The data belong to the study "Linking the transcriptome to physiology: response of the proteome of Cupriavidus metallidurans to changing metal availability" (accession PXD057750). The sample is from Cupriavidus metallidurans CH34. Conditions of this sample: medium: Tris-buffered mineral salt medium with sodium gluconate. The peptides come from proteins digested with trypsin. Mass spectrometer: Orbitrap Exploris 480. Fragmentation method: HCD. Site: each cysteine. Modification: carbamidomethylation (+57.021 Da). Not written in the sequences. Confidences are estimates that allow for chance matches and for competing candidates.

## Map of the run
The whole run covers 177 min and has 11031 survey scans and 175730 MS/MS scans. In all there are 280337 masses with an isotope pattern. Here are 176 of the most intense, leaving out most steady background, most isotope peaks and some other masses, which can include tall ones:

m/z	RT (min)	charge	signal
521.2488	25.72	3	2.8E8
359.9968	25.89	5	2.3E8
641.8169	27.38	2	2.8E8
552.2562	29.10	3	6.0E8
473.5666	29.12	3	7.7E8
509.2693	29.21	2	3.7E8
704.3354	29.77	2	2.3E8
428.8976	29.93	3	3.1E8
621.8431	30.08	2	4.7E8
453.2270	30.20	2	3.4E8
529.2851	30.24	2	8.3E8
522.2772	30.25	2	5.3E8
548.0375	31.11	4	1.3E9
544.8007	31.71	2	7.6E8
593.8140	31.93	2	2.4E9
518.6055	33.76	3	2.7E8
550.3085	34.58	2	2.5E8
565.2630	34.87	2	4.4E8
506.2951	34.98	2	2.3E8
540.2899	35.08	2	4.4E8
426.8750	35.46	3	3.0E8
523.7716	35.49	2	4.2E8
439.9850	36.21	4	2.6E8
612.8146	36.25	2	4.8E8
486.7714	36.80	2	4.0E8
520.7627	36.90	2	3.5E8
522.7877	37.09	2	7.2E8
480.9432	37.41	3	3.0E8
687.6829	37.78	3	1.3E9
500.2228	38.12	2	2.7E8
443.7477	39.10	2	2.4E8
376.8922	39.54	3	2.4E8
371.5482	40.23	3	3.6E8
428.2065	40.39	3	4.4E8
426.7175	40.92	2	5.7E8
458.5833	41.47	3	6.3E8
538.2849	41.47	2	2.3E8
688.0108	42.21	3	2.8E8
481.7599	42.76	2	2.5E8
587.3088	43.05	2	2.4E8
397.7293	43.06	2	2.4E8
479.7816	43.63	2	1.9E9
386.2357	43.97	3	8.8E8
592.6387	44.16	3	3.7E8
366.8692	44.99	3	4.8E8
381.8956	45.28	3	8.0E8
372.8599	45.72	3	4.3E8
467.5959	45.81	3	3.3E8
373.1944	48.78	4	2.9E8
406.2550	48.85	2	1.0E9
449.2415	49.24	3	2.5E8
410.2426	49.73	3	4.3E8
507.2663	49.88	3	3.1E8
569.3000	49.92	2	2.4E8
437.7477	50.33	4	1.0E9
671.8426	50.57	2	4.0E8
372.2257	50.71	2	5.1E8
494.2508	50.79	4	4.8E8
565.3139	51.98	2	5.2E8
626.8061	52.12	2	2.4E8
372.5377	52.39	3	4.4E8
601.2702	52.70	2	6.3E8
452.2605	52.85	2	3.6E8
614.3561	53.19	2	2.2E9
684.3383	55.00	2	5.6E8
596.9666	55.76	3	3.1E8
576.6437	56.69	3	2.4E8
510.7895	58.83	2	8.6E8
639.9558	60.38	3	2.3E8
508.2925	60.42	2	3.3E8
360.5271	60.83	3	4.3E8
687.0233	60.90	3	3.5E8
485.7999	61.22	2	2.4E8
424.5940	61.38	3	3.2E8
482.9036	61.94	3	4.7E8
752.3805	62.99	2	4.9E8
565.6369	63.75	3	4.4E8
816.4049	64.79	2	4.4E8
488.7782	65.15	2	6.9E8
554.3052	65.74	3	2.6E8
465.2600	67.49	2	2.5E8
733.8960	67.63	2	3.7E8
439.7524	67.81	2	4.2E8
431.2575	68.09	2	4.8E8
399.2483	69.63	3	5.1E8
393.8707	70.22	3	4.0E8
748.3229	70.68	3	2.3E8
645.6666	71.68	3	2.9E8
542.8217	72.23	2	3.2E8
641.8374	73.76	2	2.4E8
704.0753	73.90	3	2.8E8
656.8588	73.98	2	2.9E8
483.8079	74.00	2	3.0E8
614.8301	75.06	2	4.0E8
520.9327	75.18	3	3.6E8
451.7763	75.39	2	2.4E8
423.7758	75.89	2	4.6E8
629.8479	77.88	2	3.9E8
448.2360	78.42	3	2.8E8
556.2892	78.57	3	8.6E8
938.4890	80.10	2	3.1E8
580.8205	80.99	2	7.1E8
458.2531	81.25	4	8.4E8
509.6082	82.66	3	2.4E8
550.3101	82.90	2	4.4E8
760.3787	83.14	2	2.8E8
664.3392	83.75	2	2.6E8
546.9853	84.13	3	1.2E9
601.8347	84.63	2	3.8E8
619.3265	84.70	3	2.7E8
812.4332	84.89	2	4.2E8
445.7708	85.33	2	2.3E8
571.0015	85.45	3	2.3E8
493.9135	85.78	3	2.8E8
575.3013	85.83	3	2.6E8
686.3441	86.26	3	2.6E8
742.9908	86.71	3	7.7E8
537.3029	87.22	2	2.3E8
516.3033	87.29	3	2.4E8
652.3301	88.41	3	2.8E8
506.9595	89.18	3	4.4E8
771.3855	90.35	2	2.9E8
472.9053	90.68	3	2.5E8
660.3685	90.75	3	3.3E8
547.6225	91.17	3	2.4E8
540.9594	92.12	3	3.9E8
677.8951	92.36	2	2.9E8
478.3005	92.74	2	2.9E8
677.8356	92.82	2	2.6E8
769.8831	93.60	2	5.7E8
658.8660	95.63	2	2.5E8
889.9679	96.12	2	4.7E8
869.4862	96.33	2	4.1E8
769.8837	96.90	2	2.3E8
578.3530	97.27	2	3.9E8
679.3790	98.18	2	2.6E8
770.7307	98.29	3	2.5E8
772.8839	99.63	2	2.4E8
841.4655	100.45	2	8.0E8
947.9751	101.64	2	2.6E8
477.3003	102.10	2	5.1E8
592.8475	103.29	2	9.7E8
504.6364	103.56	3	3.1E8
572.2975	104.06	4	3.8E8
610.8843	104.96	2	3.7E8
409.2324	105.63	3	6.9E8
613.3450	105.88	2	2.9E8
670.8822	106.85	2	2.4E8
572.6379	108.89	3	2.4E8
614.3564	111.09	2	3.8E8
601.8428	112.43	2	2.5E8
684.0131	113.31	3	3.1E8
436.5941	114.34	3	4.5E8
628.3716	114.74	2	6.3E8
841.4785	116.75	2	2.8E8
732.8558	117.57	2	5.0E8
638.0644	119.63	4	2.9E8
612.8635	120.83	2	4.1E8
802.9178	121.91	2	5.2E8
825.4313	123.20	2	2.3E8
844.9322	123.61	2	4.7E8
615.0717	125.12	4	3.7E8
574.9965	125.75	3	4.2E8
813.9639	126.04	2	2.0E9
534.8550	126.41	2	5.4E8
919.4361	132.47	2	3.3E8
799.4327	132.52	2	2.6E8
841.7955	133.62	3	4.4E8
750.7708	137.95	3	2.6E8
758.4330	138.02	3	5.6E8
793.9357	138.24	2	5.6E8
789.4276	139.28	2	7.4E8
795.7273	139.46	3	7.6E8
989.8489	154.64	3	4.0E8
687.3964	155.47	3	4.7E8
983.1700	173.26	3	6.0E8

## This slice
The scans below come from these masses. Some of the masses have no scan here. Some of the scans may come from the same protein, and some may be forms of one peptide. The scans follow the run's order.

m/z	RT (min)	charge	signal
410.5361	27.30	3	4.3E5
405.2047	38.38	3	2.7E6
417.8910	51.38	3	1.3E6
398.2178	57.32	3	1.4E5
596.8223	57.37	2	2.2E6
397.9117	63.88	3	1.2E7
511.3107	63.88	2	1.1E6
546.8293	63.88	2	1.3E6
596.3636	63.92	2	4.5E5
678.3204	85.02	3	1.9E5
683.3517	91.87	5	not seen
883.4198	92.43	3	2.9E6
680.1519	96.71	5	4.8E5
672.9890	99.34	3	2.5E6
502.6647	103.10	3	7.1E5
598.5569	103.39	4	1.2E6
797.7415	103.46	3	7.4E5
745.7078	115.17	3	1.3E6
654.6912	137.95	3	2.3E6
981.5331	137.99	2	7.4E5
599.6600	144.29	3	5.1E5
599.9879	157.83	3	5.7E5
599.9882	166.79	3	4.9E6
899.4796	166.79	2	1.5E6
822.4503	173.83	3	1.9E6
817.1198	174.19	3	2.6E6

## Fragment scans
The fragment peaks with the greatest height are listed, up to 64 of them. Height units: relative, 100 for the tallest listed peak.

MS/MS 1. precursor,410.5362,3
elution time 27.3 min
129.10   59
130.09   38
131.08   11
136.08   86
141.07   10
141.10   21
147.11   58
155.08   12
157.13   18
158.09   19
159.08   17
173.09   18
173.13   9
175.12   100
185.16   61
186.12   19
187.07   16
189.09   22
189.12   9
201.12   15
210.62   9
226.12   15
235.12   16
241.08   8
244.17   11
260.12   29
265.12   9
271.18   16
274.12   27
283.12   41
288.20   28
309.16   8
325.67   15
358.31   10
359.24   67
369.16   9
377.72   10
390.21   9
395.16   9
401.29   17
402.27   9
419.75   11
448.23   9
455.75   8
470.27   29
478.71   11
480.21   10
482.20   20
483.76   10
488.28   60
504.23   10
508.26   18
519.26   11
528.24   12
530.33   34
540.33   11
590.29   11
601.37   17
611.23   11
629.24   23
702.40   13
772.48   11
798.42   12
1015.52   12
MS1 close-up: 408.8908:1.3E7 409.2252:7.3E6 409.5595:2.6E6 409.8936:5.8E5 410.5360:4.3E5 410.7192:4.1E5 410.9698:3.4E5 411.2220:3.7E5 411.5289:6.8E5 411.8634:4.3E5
Fragment assignments: 158.09: y(1)-NH3; 173.09: a(2); 175.12: y(1); 271.18: y(2)-NH3; 288.20: y(2); 359.24: y(3); 395.16: b(4); 470.27: y(4)-H2O; 482.20: b(5); 488.28: y(4); 528.24: b(10)++; 601.37: y(5); 611.23: b(6)-H2O; 629.24: b(6)
Sequence: AEHGSM[Oxidation]IEAIR
Probability correct: 99%

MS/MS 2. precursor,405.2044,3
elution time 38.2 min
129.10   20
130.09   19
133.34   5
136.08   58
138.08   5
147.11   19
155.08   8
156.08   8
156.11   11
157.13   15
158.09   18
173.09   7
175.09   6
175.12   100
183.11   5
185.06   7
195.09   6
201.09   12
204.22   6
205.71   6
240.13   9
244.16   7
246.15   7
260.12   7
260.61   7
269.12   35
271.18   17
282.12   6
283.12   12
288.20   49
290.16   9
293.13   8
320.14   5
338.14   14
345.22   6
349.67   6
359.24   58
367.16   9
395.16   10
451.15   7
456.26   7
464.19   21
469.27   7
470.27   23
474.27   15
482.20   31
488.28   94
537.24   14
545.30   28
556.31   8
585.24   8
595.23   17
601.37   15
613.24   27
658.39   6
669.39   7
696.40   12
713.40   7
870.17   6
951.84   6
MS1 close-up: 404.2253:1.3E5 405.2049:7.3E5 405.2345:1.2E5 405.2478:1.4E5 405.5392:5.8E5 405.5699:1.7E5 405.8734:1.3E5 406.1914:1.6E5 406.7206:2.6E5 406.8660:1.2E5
Relative to scan 1, this peptide measures about 16.00 Da lighter. The peaks in common include that scan's b(4), b(5), y(1), y(2), y(3), y(4) and y(5). Shifted by that mass: scan 1's b(6) to 613.24.
Fragment assignments: 158.09: y(1)-NH3; 173.09: a(2); 175.12: y(1); 195.09: internal-HG; 201.09: b(2); 271.18: y(2)-NH3; 282.12: internal-HGS; 288.20: y(2); 338.14: b(3); 359.24: y(3); 395.16: b(4); 464.19: b(5)-H2O; 470.27: y(4)-H2O; 482.20: b(5); 488.28: y(4); 585.24: a(6); 595.23: b(6)-H2O; 601.37: y(5); 613.24: b(6)
Sequence: AEHGSMIEAIR
Probability correct: 99%

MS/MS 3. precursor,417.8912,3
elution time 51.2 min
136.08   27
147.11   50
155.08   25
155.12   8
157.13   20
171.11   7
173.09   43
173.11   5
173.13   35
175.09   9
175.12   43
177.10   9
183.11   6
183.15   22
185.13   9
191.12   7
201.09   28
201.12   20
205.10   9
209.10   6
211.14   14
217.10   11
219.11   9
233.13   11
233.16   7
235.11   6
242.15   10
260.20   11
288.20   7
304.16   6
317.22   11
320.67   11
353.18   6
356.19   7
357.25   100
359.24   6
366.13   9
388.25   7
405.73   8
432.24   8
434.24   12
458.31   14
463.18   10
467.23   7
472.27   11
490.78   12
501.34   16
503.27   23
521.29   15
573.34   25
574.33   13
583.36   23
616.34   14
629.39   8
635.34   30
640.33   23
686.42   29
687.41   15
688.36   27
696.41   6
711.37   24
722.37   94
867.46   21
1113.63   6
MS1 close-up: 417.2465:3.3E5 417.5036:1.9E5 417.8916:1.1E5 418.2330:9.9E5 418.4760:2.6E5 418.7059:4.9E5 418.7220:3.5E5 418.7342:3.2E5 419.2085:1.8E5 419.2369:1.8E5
Fragment assignments: 173.09: a(2); 175.12: y(1); 201.09: b(2); 242.15: internal-ALG; 320.67: y(5)++; 356.19: y(6)++; 405.73: y(7)++; 432.24: y(3); 434.24: y(8)++; 490.78: y(9)++; 503.27: y(4); 640.33: y(5); 711.37: y(6); 867.46: y(8)
Sequence: AEALGVAHAWAR
Probability correct: 99%

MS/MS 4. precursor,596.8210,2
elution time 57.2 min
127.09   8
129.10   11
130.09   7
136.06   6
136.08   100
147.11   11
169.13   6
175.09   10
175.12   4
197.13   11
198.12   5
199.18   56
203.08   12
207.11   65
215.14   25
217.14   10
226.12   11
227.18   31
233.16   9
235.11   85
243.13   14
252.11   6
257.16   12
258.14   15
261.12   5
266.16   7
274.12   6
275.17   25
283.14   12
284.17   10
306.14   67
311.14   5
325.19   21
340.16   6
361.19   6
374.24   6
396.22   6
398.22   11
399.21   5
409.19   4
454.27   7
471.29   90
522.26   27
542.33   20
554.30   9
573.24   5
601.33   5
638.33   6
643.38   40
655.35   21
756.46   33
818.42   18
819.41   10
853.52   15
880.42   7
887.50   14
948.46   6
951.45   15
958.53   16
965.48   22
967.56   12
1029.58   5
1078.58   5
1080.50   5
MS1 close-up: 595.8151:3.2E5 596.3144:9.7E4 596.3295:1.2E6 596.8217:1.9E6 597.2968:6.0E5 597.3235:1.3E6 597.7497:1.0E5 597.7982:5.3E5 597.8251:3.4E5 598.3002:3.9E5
Fragment assignments: 129.10: y(1)-H2O; 130.09: y(1)-NH3; 136.08: Y immonium; 147.11: y(1); 169.13: internal-PV-CO; 175.09: internal-AM-CO; 197.13: internal-PV; 203.08: internal-AM; 207.11: a(2); 215.14: internal-IT; 235.11: b(2); 257.16: y(2)-H2O; 258.14: y(2)-NH3; 274.12: internal-AAM; 275.17: y(2); 306.14: b(3); 325.19: internal-PVQ; 374.24: y(3); 396.22: internal-APVQ; 454.27: y(4)-NH3; 471.29: y(4); 542.33: y(5); 643.38: y(6); 756.46: y(7); 819.41: b(8); 887.50: y(8); 958.53: y(9); 1029.58: y(10)
Sequence: YAAMITAPVQK
Probability correct: 99%
Probably co-isolated: IEAGGPFPYDK (2+), giving 243.13: b(2); 522.26: y(4); 880.42: y(8); 951.45: y(9); 1080.50: y(10)

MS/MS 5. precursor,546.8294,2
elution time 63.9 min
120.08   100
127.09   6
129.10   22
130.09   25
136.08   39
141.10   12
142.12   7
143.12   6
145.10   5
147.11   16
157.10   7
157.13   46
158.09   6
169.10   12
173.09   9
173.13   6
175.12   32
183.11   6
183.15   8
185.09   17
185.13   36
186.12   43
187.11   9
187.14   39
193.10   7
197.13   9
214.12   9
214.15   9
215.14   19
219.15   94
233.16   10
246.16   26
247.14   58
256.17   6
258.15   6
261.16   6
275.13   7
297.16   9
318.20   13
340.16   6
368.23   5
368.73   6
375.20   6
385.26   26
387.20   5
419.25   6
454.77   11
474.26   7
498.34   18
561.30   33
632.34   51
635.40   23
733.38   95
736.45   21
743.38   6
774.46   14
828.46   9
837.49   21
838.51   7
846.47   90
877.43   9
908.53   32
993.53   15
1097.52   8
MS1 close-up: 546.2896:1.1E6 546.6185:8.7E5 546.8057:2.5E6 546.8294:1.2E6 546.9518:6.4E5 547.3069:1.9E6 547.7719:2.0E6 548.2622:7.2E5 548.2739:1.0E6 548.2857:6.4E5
Fragment assignments: 157.13: a(2); 158.09: y(1)-NH3; 175.12: y(1); 185.13: b(2); 256.17: b(3); 318.20: y(5)++; 340.16: internal-TTH; 368.23: y(3)-NH3; 368.73: y(6)++; 385.26: y(3); 419.25: y(7)++; 454.77: y(8)++; 498.34: y(4); 635.40: y(5); 736.45: y(6); 837.49: y(7); 908.53: y(8)
Sequence: ALATTHLPLR
Probability correct: 99%

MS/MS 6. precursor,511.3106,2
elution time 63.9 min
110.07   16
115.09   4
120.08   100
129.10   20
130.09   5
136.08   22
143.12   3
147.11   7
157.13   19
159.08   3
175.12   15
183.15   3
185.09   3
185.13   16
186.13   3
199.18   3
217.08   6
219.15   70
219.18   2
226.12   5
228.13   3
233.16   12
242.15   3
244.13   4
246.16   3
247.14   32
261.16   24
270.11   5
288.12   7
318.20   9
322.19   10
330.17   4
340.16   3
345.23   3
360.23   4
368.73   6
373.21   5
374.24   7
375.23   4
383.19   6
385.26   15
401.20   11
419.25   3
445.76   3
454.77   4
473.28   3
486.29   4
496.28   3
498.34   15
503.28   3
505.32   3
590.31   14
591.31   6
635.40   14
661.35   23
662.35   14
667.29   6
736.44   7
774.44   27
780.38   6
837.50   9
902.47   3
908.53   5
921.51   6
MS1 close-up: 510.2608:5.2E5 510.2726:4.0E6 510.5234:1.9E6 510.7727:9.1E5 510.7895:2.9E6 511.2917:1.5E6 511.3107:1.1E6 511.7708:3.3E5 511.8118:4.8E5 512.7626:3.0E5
Compared with scan 5, this peptide measures about 71.04 Da lighter. The two peak together, so the shorter may have broken off the longer in the ion source. Recurring here: scan 5's y(5), y(5)++, y(6), y(6)++, y(7), y(7)++, y(8) and y(8)++. Moved by the same mass: scan 5's b(3) to 185.13 (b(2) here).
Fragment assignments: 110.07: H immonium; 157.13: a(2); 175.12: y(1); 185.13: b(2); 318.20: y(5)++; 340.16: internal-TTH; 368.73: y(6)++; 385.26: y(3); 419.25: y(7)++; 445.76: y(8)-H2O++; 454.77: y(8)++; 498.34: y(4); 635.40: y(5); 736.44: y(6); 837.50: y(7); 908.53: y(8)
Sequence: LATTHLPLR
Probability correct: 99%

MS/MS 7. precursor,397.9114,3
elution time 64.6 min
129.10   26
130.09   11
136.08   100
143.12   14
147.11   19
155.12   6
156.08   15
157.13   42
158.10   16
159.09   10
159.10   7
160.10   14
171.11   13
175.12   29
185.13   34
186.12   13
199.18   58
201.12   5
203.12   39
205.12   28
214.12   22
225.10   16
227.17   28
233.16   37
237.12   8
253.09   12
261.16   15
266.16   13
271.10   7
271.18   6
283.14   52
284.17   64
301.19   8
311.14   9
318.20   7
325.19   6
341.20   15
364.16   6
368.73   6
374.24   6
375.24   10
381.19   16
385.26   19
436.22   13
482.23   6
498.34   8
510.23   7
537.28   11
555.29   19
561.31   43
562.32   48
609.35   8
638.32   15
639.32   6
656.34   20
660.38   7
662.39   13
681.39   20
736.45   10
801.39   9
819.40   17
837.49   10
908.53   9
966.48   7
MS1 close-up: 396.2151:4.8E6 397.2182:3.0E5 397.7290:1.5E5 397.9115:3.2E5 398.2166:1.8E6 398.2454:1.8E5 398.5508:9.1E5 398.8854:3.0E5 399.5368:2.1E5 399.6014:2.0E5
Against scan 5, this peptide measures about 99.07 Da heavier. The two peak together, so the shorter may have broken off the longer in the ion source. Shared peaks include that scan's y(1), y(3), y(4), y(5)++, y(6), y(6)++, y(7) and y(8).
Fragment assignments: 143.12: a(2); 171.11: b(2); 175.12: y(1); 271.18: y(2)-NH3; 318.20: y(5)++; 368.73: y(6)++; 385.26: y(3); 498.34: y(4); 736.45: y(6); 837.49: y(7); 908.53: y(8)
Sequence: VALATTHLPLR
Probability correct: 90%

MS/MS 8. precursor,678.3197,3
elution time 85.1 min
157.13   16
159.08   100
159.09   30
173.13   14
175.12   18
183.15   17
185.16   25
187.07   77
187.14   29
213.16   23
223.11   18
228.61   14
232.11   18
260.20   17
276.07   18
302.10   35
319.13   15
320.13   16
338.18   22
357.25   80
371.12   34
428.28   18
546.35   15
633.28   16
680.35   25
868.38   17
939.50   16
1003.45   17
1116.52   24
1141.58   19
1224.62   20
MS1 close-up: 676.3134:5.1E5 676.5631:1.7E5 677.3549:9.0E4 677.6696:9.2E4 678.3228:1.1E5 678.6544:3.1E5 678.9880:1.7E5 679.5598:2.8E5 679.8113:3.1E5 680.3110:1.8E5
Fragment assignments: 159.08: a(2); 185.16: internal-VL-CO; 187.07: b(2); 213.16: internal-VL; 260.20: y(2); 276.07: internal-DC; 302.10: b(3); 357.25: y(3); 428.28: y(4); 680.35: y(12)++; 1141.58: y(10)
Sequence: DADCVLAM[Oxidation]YHDQGLAPLK
Probability correct: 90%

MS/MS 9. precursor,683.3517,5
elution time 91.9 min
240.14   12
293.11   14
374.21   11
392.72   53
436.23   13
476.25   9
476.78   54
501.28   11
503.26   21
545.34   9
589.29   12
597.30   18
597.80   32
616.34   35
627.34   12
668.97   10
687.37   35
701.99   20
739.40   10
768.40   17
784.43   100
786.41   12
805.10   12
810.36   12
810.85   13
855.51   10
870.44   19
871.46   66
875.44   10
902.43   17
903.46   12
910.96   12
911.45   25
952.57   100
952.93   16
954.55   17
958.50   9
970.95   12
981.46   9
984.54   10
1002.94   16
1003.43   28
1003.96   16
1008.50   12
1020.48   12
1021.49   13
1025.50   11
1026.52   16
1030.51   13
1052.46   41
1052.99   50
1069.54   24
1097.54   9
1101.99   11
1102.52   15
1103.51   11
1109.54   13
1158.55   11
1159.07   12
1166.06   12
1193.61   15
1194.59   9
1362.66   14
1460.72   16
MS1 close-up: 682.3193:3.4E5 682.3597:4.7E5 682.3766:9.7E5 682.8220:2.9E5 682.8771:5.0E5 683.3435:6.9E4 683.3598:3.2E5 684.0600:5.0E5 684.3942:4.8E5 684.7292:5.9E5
Fragment assignments: 374.21: y(3); 392.72: y(7)++; 436.23: y(8)++; 503.26: y(4); 616.34: y(5); 687.37: y(6); 784.43: y(7); 871.46: y(8); 984.54: y(9); 1025.50: y(18)-NH3++
Sequence: ILVTGLNPHAGESGHM[Oxidation]GREEIDVISPALEQAR
Probability correct: 60%
Other possibilities: anything else (prob. 40%)

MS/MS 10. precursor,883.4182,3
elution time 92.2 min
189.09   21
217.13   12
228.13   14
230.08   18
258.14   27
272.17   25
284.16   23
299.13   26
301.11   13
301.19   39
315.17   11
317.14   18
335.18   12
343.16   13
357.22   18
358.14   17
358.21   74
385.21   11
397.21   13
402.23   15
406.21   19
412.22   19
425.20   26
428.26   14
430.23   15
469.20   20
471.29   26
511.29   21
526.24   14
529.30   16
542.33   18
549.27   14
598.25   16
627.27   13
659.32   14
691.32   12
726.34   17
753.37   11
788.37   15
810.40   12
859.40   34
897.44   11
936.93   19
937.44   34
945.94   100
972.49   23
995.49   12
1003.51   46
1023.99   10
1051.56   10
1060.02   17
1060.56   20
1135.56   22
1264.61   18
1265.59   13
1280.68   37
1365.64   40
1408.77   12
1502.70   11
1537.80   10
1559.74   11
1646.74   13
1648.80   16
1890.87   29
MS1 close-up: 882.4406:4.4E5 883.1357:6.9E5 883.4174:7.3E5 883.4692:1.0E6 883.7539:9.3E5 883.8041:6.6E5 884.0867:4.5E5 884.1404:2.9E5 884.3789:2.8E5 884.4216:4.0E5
Fragment assignments: 189.09: b(2); 228.13: internal-AGV; 272.17: y(2); 284.16: b(3)-H2O; 301.11: internal-NDA; 343.16: internal-IND; 358.14: internal-NDAG; 428.26: y(4); 526.24: internal-PFSGH; 659.32: y(6); 788.37: y(7); 859.40: y(8); 936.93: y(17)-H2O++; 937.44: y(17)-NH3++; 945.94: y(17)++; 972.49: y(9); 995.49: y(18)++; 1023.99: y(19)++; 1135.56: y(10); 1264.61: y(11); 1265.59: b(13)-H2O; 1365.64: y(12); 1502.70: y(13); 1559.74: y(14); 1646.74: y(15); 1890.87: y(17)
Sequence: STINDAGVPFSGHTEYLAECAGVPR
Probability correct: 99%

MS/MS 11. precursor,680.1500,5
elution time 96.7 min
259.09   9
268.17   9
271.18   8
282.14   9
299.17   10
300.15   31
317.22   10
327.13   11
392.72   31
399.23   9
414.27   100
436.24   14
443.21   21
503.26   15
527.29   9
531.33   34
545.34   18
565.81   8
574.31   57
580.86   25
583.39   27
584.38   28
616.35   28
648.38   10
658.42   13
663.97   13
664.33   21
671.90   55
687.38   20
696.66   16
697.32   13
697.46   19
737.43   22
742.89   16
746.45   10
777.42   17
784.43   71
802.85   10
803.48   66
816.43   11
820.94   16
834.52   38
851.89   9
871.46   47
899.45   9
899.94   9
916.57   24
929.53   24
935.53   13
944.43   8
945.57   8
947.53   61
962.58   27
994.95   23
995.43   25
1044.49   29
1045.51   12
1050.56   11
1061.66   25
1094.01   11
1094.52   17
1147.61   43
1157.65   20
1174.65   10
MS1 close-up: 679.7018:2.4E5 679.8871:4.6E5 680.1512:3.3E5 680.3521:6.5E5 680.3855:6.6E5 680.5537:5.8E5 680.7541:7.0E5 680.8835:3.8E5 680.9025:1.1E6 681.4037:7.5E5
Fragment assignments: 392.72: y(7)++; 436.24: y(8)++; 503.26: y(4); 616.35: y(5); 687.38: y(6); 784.43: y(7); 871.46: y(8)
Sequence: ILVTGLNPHAGESGHMGREEIDVISPALEQAR
Probability correct: 60%
Other possibilities: anything else (prob. 40%)

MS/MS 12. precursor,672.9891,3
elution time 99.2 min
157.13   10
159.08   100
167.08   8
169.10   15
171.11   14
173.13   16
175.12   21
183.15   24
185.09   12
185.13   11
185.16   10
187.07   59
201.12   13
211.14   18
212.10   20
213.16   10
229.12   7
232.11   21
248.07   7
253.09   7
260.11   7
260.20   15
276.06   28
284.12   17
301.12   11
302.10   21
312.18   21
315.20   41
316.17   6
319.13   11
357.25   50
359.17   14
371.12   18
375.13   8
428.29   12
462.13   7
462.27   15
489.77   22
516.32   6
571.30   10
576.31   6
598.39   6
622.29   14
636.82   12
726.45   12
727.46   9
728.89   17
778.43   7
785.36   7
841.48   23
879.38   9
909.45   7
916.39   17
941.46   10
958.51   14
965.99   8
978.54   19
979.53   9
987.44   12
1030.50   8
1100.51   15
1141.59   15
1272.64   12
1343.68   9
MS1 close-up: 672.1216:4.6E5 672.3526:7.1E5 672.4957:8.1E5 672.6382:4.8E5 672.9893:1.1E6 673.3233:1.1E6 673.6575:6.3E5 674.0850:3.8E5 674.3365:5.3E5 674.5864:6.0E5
Compared with scan 8, this peptide measures about 15.99 Da lighter. Recurring here: scan 8's b(2), b(3), y(2), y(3), y(4) and y(10).
Fragment assignments: 157.13: internal-LA-CO; 159.08: a(2); 169.10: internal-AP; 171.11: internal-GL; 183.15: internal-PL-CO; 185.13: internal-LA; 185.16: internal-VL-CO; 187.07: b(2); 211.14: internal-PL; 213.16: internal-VL; 232.11: internal-CV-CO; 248.07: internal-DC-CO; 253.09: internal-HD; 260.11: internal-CV; 260.20: y(2); 276.06: internal-DC; 301.12: internal-DQG; 302.10: b(3); 357.25: y(3); 375.13: internal-DCV; 428.29: y(4); 462.13: b(4); 489.77: y(9)++; 571.30: y(10)++; 598.39: y(6); 636.82: y(11)++; 726.45: y(7); 728.89: y(13)++; 778.43: y(14)++; 841.48: y(8); 879.38: b(16)++; 978.54: y(9); 1141.59: y(10); 1272.64: y(11); 1343.68: y(12)
Sequence: DADCVLAMYHDQGLAPLK
Probability correct: 99%

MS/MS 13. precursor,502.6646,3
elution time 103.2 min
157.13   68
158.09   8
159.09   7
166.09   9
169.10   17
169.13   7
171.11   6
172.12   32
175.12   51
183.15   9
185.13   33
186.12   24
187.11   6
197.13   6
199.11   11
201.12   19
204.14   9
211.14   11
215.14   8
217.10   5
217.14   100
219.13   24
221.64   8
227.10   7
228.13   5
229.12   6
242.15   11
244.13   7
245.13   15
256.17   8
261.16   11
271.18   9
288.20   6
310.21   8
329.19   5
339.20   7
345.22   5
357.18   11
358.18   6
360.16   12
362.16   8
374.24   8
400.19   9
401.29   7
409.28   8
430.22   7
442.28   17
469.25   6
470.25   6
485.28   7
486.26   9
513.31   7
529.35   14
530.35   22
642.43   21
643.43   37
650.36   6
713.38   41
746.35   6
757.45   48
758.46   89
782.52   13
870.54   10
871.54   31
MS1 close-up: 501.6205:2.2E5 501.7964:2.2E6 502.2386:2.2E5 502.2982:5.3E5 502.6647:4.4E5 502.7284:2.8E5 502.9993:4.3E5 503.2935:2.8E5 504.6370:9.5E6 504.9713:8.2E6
Fragment assignments: nothing assigned
Sequence: none found
Part of the spectrum fits: MLDIQLLR (2+), giving 175.12: y(1); 245.13: b(2); 288.20: y(2); 360.16: b(3); 401.29: y(3); 529.35: y(4); 757.45: y(6); 870.54: y(7)

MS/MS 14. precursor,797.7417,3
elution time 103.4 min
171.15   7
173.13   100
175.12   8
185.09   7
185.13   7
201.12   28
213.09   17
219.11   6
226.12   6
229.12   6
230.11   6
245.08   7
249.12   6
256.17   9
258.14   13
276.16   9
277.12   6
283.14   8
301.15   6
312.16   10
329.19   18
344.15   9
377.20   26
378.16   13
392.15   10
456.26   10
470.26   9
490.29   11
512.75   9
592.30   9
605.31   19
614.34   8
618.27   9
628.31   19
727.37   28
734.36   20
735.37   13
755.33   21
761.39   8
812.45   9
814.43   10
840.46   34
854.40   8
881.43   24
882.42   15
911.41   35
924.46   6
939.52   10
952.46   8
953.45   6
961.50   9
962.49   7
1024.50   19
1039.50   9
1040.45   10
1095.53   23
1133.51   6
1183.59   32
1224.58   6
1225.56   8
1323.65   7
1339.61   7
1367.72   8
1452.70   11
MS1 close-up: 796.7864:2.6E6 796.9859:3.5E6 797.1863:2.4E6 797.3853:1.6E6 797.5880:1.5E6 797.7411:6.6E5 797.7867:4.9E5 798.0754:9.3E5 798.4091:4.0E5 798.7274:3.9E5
Fragment assignments: 175.12: y(1); 329.19: y(3); 344.15: internal-VED; 456.26: b(4); 470.26: b(9)++; 512.75: y(9)++; 592.30: b(11)++; 618.27: y(5); 628.31: b(6); 727.37: b(7); 755.33: y(6); 840.46: b(8); 854.40: y(7); 911.41: y(8); 939.52: b(9); 1024.50: y(9); 1095.53: y(10); 1183.59: b(11); 1323.65: y(12); 1367.72: b(13); 1452.70: y(13)
Sequence: RIADGDVIVEDIALGVHCEPGR
Probability correct: 99%

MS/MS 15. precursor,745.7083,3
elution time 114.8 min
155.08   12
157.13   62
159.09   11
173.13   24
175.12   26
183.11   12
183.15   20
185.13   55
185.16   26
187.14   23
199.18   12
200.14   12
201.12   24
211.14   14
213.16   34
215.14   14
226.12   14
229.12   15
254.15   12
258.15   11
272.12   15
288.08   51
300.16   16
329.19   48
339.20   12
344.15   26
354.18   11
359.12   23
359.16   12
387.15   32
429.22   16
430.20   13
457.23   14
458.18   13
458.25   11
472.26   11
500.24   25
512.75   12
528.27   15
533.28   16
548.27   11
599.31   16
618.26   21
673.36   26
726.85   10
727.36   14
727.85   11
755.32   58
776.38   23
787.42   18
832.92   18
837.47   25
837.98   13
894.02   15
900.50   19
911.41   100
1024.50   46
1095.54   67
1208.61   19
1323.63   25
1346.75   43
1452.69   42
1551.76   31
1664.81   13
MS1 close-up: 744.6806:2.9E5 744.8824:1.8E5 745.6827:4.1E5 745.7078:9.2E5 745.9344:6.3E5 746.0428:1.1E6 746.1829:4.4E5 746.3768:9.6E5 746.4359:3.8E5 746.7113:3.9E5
Compared with scan 14, this peptide measures about 156.10 Da lighter. The peaks in common include that scan's y(5), y(6), y(8), y(9), y(9)++, y(10), y(12) and y(13). Moved by the same mass: scan 14's b(4) to 300.16 (b(3) here).
Fragment assignments: 155.08: internal-PG; 157.13: a(2); 175.12: y(1); 185.13: b(2); 185.16: internal-VI-CO; 201.12: internal-VE-CO; 213.16: internal-VI; 229.12: internal-VE; 272.12: internal-GDV; 288.08: internal-DGD; 300.16: b(3); 329.19: y(3); 344.15: internal-VED; 359.12: internal-ADGD; 512.75: y(9)++; 548.27: y(10)++; 618.26: y(5); 726.85: y(13)++; 727.36: y(13)++ isotope; 755.32: y(6); 776.38: y(14)++; 832.92: y(15)++; 911.41: y(8); 1024.50: y(9); 1095.54: y(10); 1208.61: y(11); 1323.63: y(12); 1452.69: y(13); 1551.76: y(14)
Sequence: IADGDVIVEDIALGVHCEPGR
Probability correct: 99%

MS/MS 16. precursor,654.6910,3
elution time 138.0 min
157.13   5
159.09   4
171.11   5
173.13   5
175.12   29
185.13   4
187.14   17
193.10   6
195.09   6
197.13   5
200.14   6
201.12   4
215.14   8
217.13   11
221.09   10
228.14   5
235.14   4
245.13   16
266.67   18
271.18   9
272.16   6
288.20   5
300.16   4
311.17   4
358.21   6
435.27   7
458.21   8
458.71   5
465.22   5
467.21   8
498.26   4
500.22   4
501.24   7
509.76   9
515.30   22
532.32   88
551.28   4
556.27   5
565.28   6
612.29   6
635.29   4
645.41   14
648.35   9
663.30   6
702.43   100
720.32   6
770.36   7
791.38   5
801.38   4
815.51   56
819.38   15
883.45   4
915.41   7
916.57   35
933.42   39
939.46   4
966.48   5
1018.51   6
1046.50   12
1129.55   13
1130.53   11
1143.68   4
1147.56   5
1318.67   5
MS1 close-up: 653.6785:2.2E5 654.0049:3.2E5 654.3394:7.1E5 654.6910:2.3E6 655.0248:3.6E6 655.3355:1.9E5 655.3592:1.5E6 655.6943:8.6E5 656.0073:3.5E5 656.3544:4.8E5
Fragment assignments: 171.11: internal-LG; 175.12: y(1); 187.14: internal-IT-CO; 193.10: a(2); 195.09: internal-GH; 197.13: internal-IT-H2O; 200.14: internal-NI-CO; 215.14: internal-IT; 217.13: internal-PF-CO; 221.09: b(2); 228.14: internal-NI; 245.13: internal-PF; 266.67: y(4)++; 271.18: y(2)-NH3; 272.16: internal-TLG; 288.20: y(2); 358.21: internal-LPF; 435.27: y(3); 458.21: b(9)-H2O++; 458.71: b(9)-NH3++; 467.21: b(9)++; 515.30: y(4)-NH3; 532.32: y(4); 565.28: b(11)-H2O++; 635.29: a(6); 645.41: y(5); 663.30: b(6); 702.43: y(6); 720.32: b(7); 791.38: a(8); 815.51: y(7); 819.38: b(8); 915.41: b(9)-H2O; 933.42: b(9); 1018.51: a(10); 1046.50: b(10); 1129.55: b(11)-H2O; 1130.53: b(11)-NH3; 1143.68: y(10); 1147.56: b(11)
Sequence: YGTFGHGVNITLGLPFIR
Probability correct: 99%

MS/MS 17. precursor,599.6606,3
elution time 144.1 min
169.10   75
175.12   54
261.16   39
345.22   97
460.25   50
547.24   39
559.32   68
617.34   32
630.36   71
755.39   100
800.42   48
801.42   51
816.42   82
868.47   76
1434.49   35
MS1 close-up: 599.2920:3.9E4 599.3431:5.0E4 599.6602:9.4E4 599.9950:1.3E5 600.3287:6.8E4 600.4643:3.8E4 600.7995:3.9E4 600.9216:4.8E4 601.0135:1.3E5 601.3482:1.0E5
Fragment assignments: 175.12: y(1); 345.22: y(3); 460.25: y(4); 559.32: y(5); 630.36: y(6); 755.39: b(7); 816.42: y(8); 868.47: b(8)
Sequence: NGHYVLALLDAAVDGLR
Probability correct: 99%

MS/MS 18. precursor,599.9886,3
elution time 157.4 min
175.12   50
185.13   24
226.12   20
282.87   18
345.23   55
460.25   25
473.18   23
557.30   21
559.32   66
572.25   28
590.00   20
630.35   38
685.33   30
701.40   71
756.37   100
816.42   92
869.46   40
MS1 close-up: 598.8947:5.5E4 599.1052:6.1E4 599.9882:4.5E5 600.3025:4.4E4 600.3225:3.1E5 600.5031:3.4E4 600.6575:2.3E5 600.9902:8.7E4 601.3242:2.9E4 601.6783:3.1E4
Against scan 17, the neutral mass is about 0.98 Da heavier. Shared peaks include scan 17's y(1), y(3), y(4), y(5), y(6) and y(8). Shifted by that mass: scan 17's b(7) to 756.37, b(8) to 869.46.
Fragment assignments: 175.12: y(1); 185.13: internal-LA; 345.23: y(3); 460.25: y(4); 473.18: b(4); 559.32: y(5); 572.25: b(5); 630.35: y(6); 685.33: b(6); 701.40: y(7); 756.37: b(7); 816.42: y(8); 869.46: b(8)
Sequence: N[Deamidated]GHYVLALLDAAVDGLR
Probability correct: 95%

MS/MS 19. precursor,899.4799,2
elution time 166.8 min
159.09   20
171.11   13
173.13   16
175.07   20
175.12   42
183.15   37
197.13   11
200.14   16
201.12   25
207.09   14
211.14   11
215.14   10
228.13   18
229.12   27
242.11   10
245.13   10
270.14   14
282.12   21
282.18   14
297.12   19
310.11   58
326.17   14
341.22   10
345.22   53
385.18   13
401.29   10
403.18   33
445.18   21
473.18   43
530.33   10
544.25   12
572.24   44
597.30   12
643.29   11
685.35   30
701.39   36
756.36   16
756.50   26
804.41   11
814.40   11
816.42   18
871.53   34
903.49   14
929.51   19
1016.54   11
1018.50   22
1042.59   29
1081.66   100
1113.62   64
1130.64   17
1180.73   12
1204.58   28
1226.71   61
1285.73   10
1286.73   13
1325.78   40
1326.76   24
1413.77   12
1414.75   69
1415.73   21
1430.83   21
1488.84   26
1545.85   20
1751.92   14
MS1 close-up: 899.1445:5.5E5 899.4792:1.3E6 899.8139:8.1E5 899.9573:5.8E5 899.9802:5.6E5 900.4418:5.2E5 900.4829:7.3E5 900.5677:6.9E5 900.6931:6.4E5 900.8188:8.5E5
The same neutral mass as scan 18, in a different charge state, but 9 min later. Recurring here: that scan's b(4), b(5), y(1), y(3), y(7) and y(8).
Fragment assignments: 175.12: y(1); 282.12: a(3); 310.11: b(3); 345.22: y(3); 445.18: a(4); 473.18: b(4); 544.25: a(5); 572.24: b(5); 701.39: y(7); 816.42: y(8); 929.51: y(9); 1042.59: y(10); 1113.62: y(11); 1226.71: y(12); 1325.78: y(13); 1488.84: y(14)
Sequence: N[Deamidated]GHYVLALLDAAVDGLR
Probability correct: 95%

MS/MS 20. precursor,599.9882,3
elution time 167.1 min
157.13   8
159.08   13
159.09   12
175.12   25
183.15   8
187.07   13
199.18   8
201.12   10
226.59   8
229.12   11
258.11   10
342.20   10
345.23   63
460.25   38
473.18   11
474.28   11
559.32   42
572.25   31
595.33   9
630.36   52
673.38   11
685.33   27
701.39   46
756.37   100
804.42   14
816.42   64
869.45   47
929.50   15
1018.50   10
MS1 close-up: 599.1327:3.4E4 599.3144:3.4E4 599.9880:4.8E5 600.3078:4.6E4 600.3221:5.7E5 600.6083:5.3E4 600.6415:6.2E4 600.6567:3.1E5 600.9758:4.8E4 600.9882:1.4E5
Same precursor as scan 18, but 10 min later. Recurring here: scan 18's b(8), y(1), y(3), y(4), y(5), y(6), y(7) and y(8).
Fragment assignments: 159.08: internal-DA-CO; 175.12: y(1); 187.07: internal-DA; 201.12: internal-LD-CO; 229.12: internal-LD; 342.20: internal-LLD; 345.23: y(3); 460.25: y(4); 473.18: b(4); 559.32: y(5); 572.25: b(5); 630.36: y(6); 685.33: b(6); 701.39: y(7); 756.37: b(7); 816.42: y(8); 869.45: b(8); 929.50: y(9)
Sequence: N[Deamidated]GHYVLALLDAAVDGLR
Probability correct: 95%

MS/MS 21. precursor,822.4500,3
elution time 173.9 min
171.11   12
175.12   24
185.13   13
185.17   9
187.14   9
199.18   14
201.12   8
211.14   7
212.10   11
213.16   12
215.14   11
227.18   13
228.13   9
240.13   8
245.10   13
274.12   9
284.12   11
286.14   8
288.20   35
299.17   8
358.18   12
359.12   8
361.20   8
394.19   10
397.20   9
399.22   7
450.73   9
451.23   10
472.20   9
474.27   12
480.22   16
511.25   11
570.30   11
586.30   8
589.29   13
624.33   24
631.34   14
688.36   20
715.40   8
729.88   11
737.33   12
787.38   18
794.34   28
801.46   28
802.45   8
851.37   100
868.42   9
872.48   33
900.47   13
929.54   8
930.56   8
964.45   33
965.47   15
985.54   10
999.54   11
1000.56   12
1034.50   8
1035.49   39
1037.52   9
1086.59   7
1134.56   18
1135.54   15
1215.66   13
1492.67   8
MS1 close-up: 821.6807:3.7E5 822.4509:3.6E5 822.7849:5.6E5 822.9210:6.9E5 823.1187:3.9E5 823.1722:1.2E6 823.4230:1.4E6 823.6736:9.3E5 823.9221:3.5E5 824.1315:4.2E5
Fragment assignments: 171.11: b(2); 175.12: y(1); 284.12: internal-PDA; 286.14: internal-VDA; 288.20: y(2); 299.17: internal-ALN; 358.18: internal-IPM[Oxidation]; 474.27: y(4); 511.25: internal-PDALN; 589.29: y(5); 624.33: internal-PDALNI; 688.36: y(6); 801.46: y(7); 872.48: y(8); 1215.66: y(11)
Sequence: AVPDALNIPM[Oxidation]LVETLAIVDADLR
Probability correct: 90%
Probably co-isolated: LCGSGLQAIVSAAQTILLGDADVAIGGGAESMSR (4+), giving 274.12: b(2); 480.22: y(4); 737.33: y(7); 787.38: b(8); 851.37: y(9); 900.47: b(9); 964.45: y(10); 1035.49: y(11); 1134.56: y(12); 1492.67: y(16)

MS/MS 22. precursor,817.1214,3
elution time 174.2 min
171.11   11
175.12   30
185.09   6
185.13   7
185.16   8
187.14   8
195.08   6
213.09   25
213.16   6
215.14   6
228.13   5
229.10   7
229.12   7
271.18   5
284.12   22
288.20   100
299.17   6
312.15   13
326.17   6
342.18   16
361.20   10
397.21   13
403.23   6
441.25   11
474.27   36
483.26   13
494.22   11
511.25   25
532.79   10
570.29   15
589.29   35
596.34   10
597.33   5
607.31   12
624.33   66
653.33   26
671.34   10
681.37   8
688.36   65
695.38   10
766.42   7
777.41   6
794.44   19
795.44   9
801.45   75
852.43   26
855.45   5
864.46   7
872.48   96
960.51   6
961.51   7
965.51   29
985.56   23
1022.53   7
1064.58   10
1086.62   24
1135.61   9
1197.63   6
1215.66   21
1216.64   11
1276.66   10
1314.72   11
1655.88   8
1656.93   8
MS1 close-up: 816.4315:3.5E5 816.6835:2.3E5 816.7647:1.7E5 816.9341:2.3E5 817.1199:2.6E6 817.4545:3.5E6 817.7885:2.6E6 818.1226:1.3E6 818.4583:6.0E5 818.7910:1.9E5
Against scan 21, the neutral mass is about 15.99 Da lighter. Shared peaks include scan 21's y(1), y(2), y(4), y(5), y(6), y(7), y(8) and y(11).
Fragment assignments: 171.11: b(2); 175.12: y(1); 185.09: internal-PD-CO; 185.13: internal-AL; 185.16: internal-LV-CO; 187.14: internal-TL-CO; 213.09: internal-PD; 213.16: internal-LV; 215.14: internal-TL; 228.13: internal-LN; 229.10: internal-PM; 229.12: internal-VE; 271.18: y(2)-NH3; 284.12: internal-PDA; 288.20: y(2); 299.17: internal-ALN; 312.15: internal-VPD; 342.18: internal-IPM; 397.21: internal-PDAL; 403.23: y(3); 441.25: internal-PMLV; 474.27: y(4); 511.25: internal-PDALN; 570.29: internal-PMLVE; 589.29: y(5); 624.33: internal-PDALNI; 671.34: internal-PMLVET; 688.36: y(6); 777.41: b(8)-NH3; 794.44: b(8); 801.45: y(7); 855.45: y(8)-NH3; 872.48: y(8); 985.56: y(9); 1022.53: b(10); 1086.62: y(10); 1135.61: b(11); 1215.66: y(11); 1314.72: y(12)
Sequence: AVPDALNIPMLVETLAIVDADLR
Probability correct: 99%

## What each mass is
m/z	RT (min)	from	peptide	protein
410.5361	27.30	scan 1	AEHGSM[Oxidation]IEAIR	pdxA
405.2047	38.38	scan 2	AEHGSMIEAIR	pdxA
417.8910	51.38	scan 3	AEALGVAHAWAR	pdxA
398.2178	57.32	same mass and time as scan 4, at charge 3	YAAMITAPVQK	pdxA
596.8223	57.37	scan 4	YAAMITAPVQK	pdxA
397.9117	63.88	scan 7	VALATTHLPLR	pdxA
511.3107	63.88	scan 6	LATTHLPLR	pdxA
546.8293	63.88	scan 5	ALATTHLPLR	pdxA
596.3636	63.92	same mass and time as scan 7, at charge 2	VALATTHLPLR	pdxA
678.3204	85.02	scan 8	DADCVLAM[Oxidation]YHDQGLAPLK	pdxA
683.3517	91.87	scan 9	ILVTGLNPHAGESGHM[Oxidation]GREEIDVISPALEQAR (uncertain)	pdxA, if the peptide is right
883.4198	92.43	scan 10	STINDAGVPFSGHTEYLAECAGVPR	pdxA
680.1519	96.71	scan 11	ILVTGLNPHAGESGHMGREEIDVISPALEQAR (uncertain)	pdxA, if the peptide is right
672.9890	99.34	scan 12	DADCVLAMYHDQGLAPLK	pdxA
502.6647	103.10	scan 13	not assigned	-
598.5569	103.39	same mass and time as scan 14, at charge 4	RIADGDVIVEDIALGVHCEPGR	pdxA
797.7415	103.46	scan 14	RIADGDVIVEDIALGVHCEPGR	pdxA
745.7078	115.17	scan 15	IADGDVIVEDIALGVHCEPGR	pdxA
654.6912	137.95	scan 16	YGTFGHGVNITLGLPFIR	pdxA
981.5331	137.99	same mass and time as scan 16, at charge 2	YGTFGHGVNITLGLPFIR	pdxA
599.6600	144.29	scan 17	NGHYVLALLDAAVDGLR	pdxA
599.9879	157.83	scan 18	N[Deamidated]GHYVLALLDAAVDGLR	pdxA
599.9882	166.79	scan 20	N[Deamidated]GHYVLALLDAAVDGLR	pdxA
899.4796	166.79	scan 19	N[Deamidated]GHYVLALLDAAVDGLR	pdxA
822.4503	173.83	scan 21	AVPDALNIPM[Oxidation]LVETLAIVDADLR	pdxA
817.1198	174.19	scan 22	AVPDALNIPMLVETLAIVDADLR	pdxA

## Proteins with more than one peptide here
- Scans 1, 2, 3, 4, 5, 6, 7, 8, 10, 12, 14, 15, 16, 17, 18, 19, 20, 21 and 22: 13 peptides of 4-hydroxythreonine-4-phosphate dehydrogenase (pdxA, Q1LRA2). These scans cover residues 60-93, 98-114, 118-153, 172-205, 269-304 and 321-331 of its 358 residues. Scans 9 and 11 may belong here too.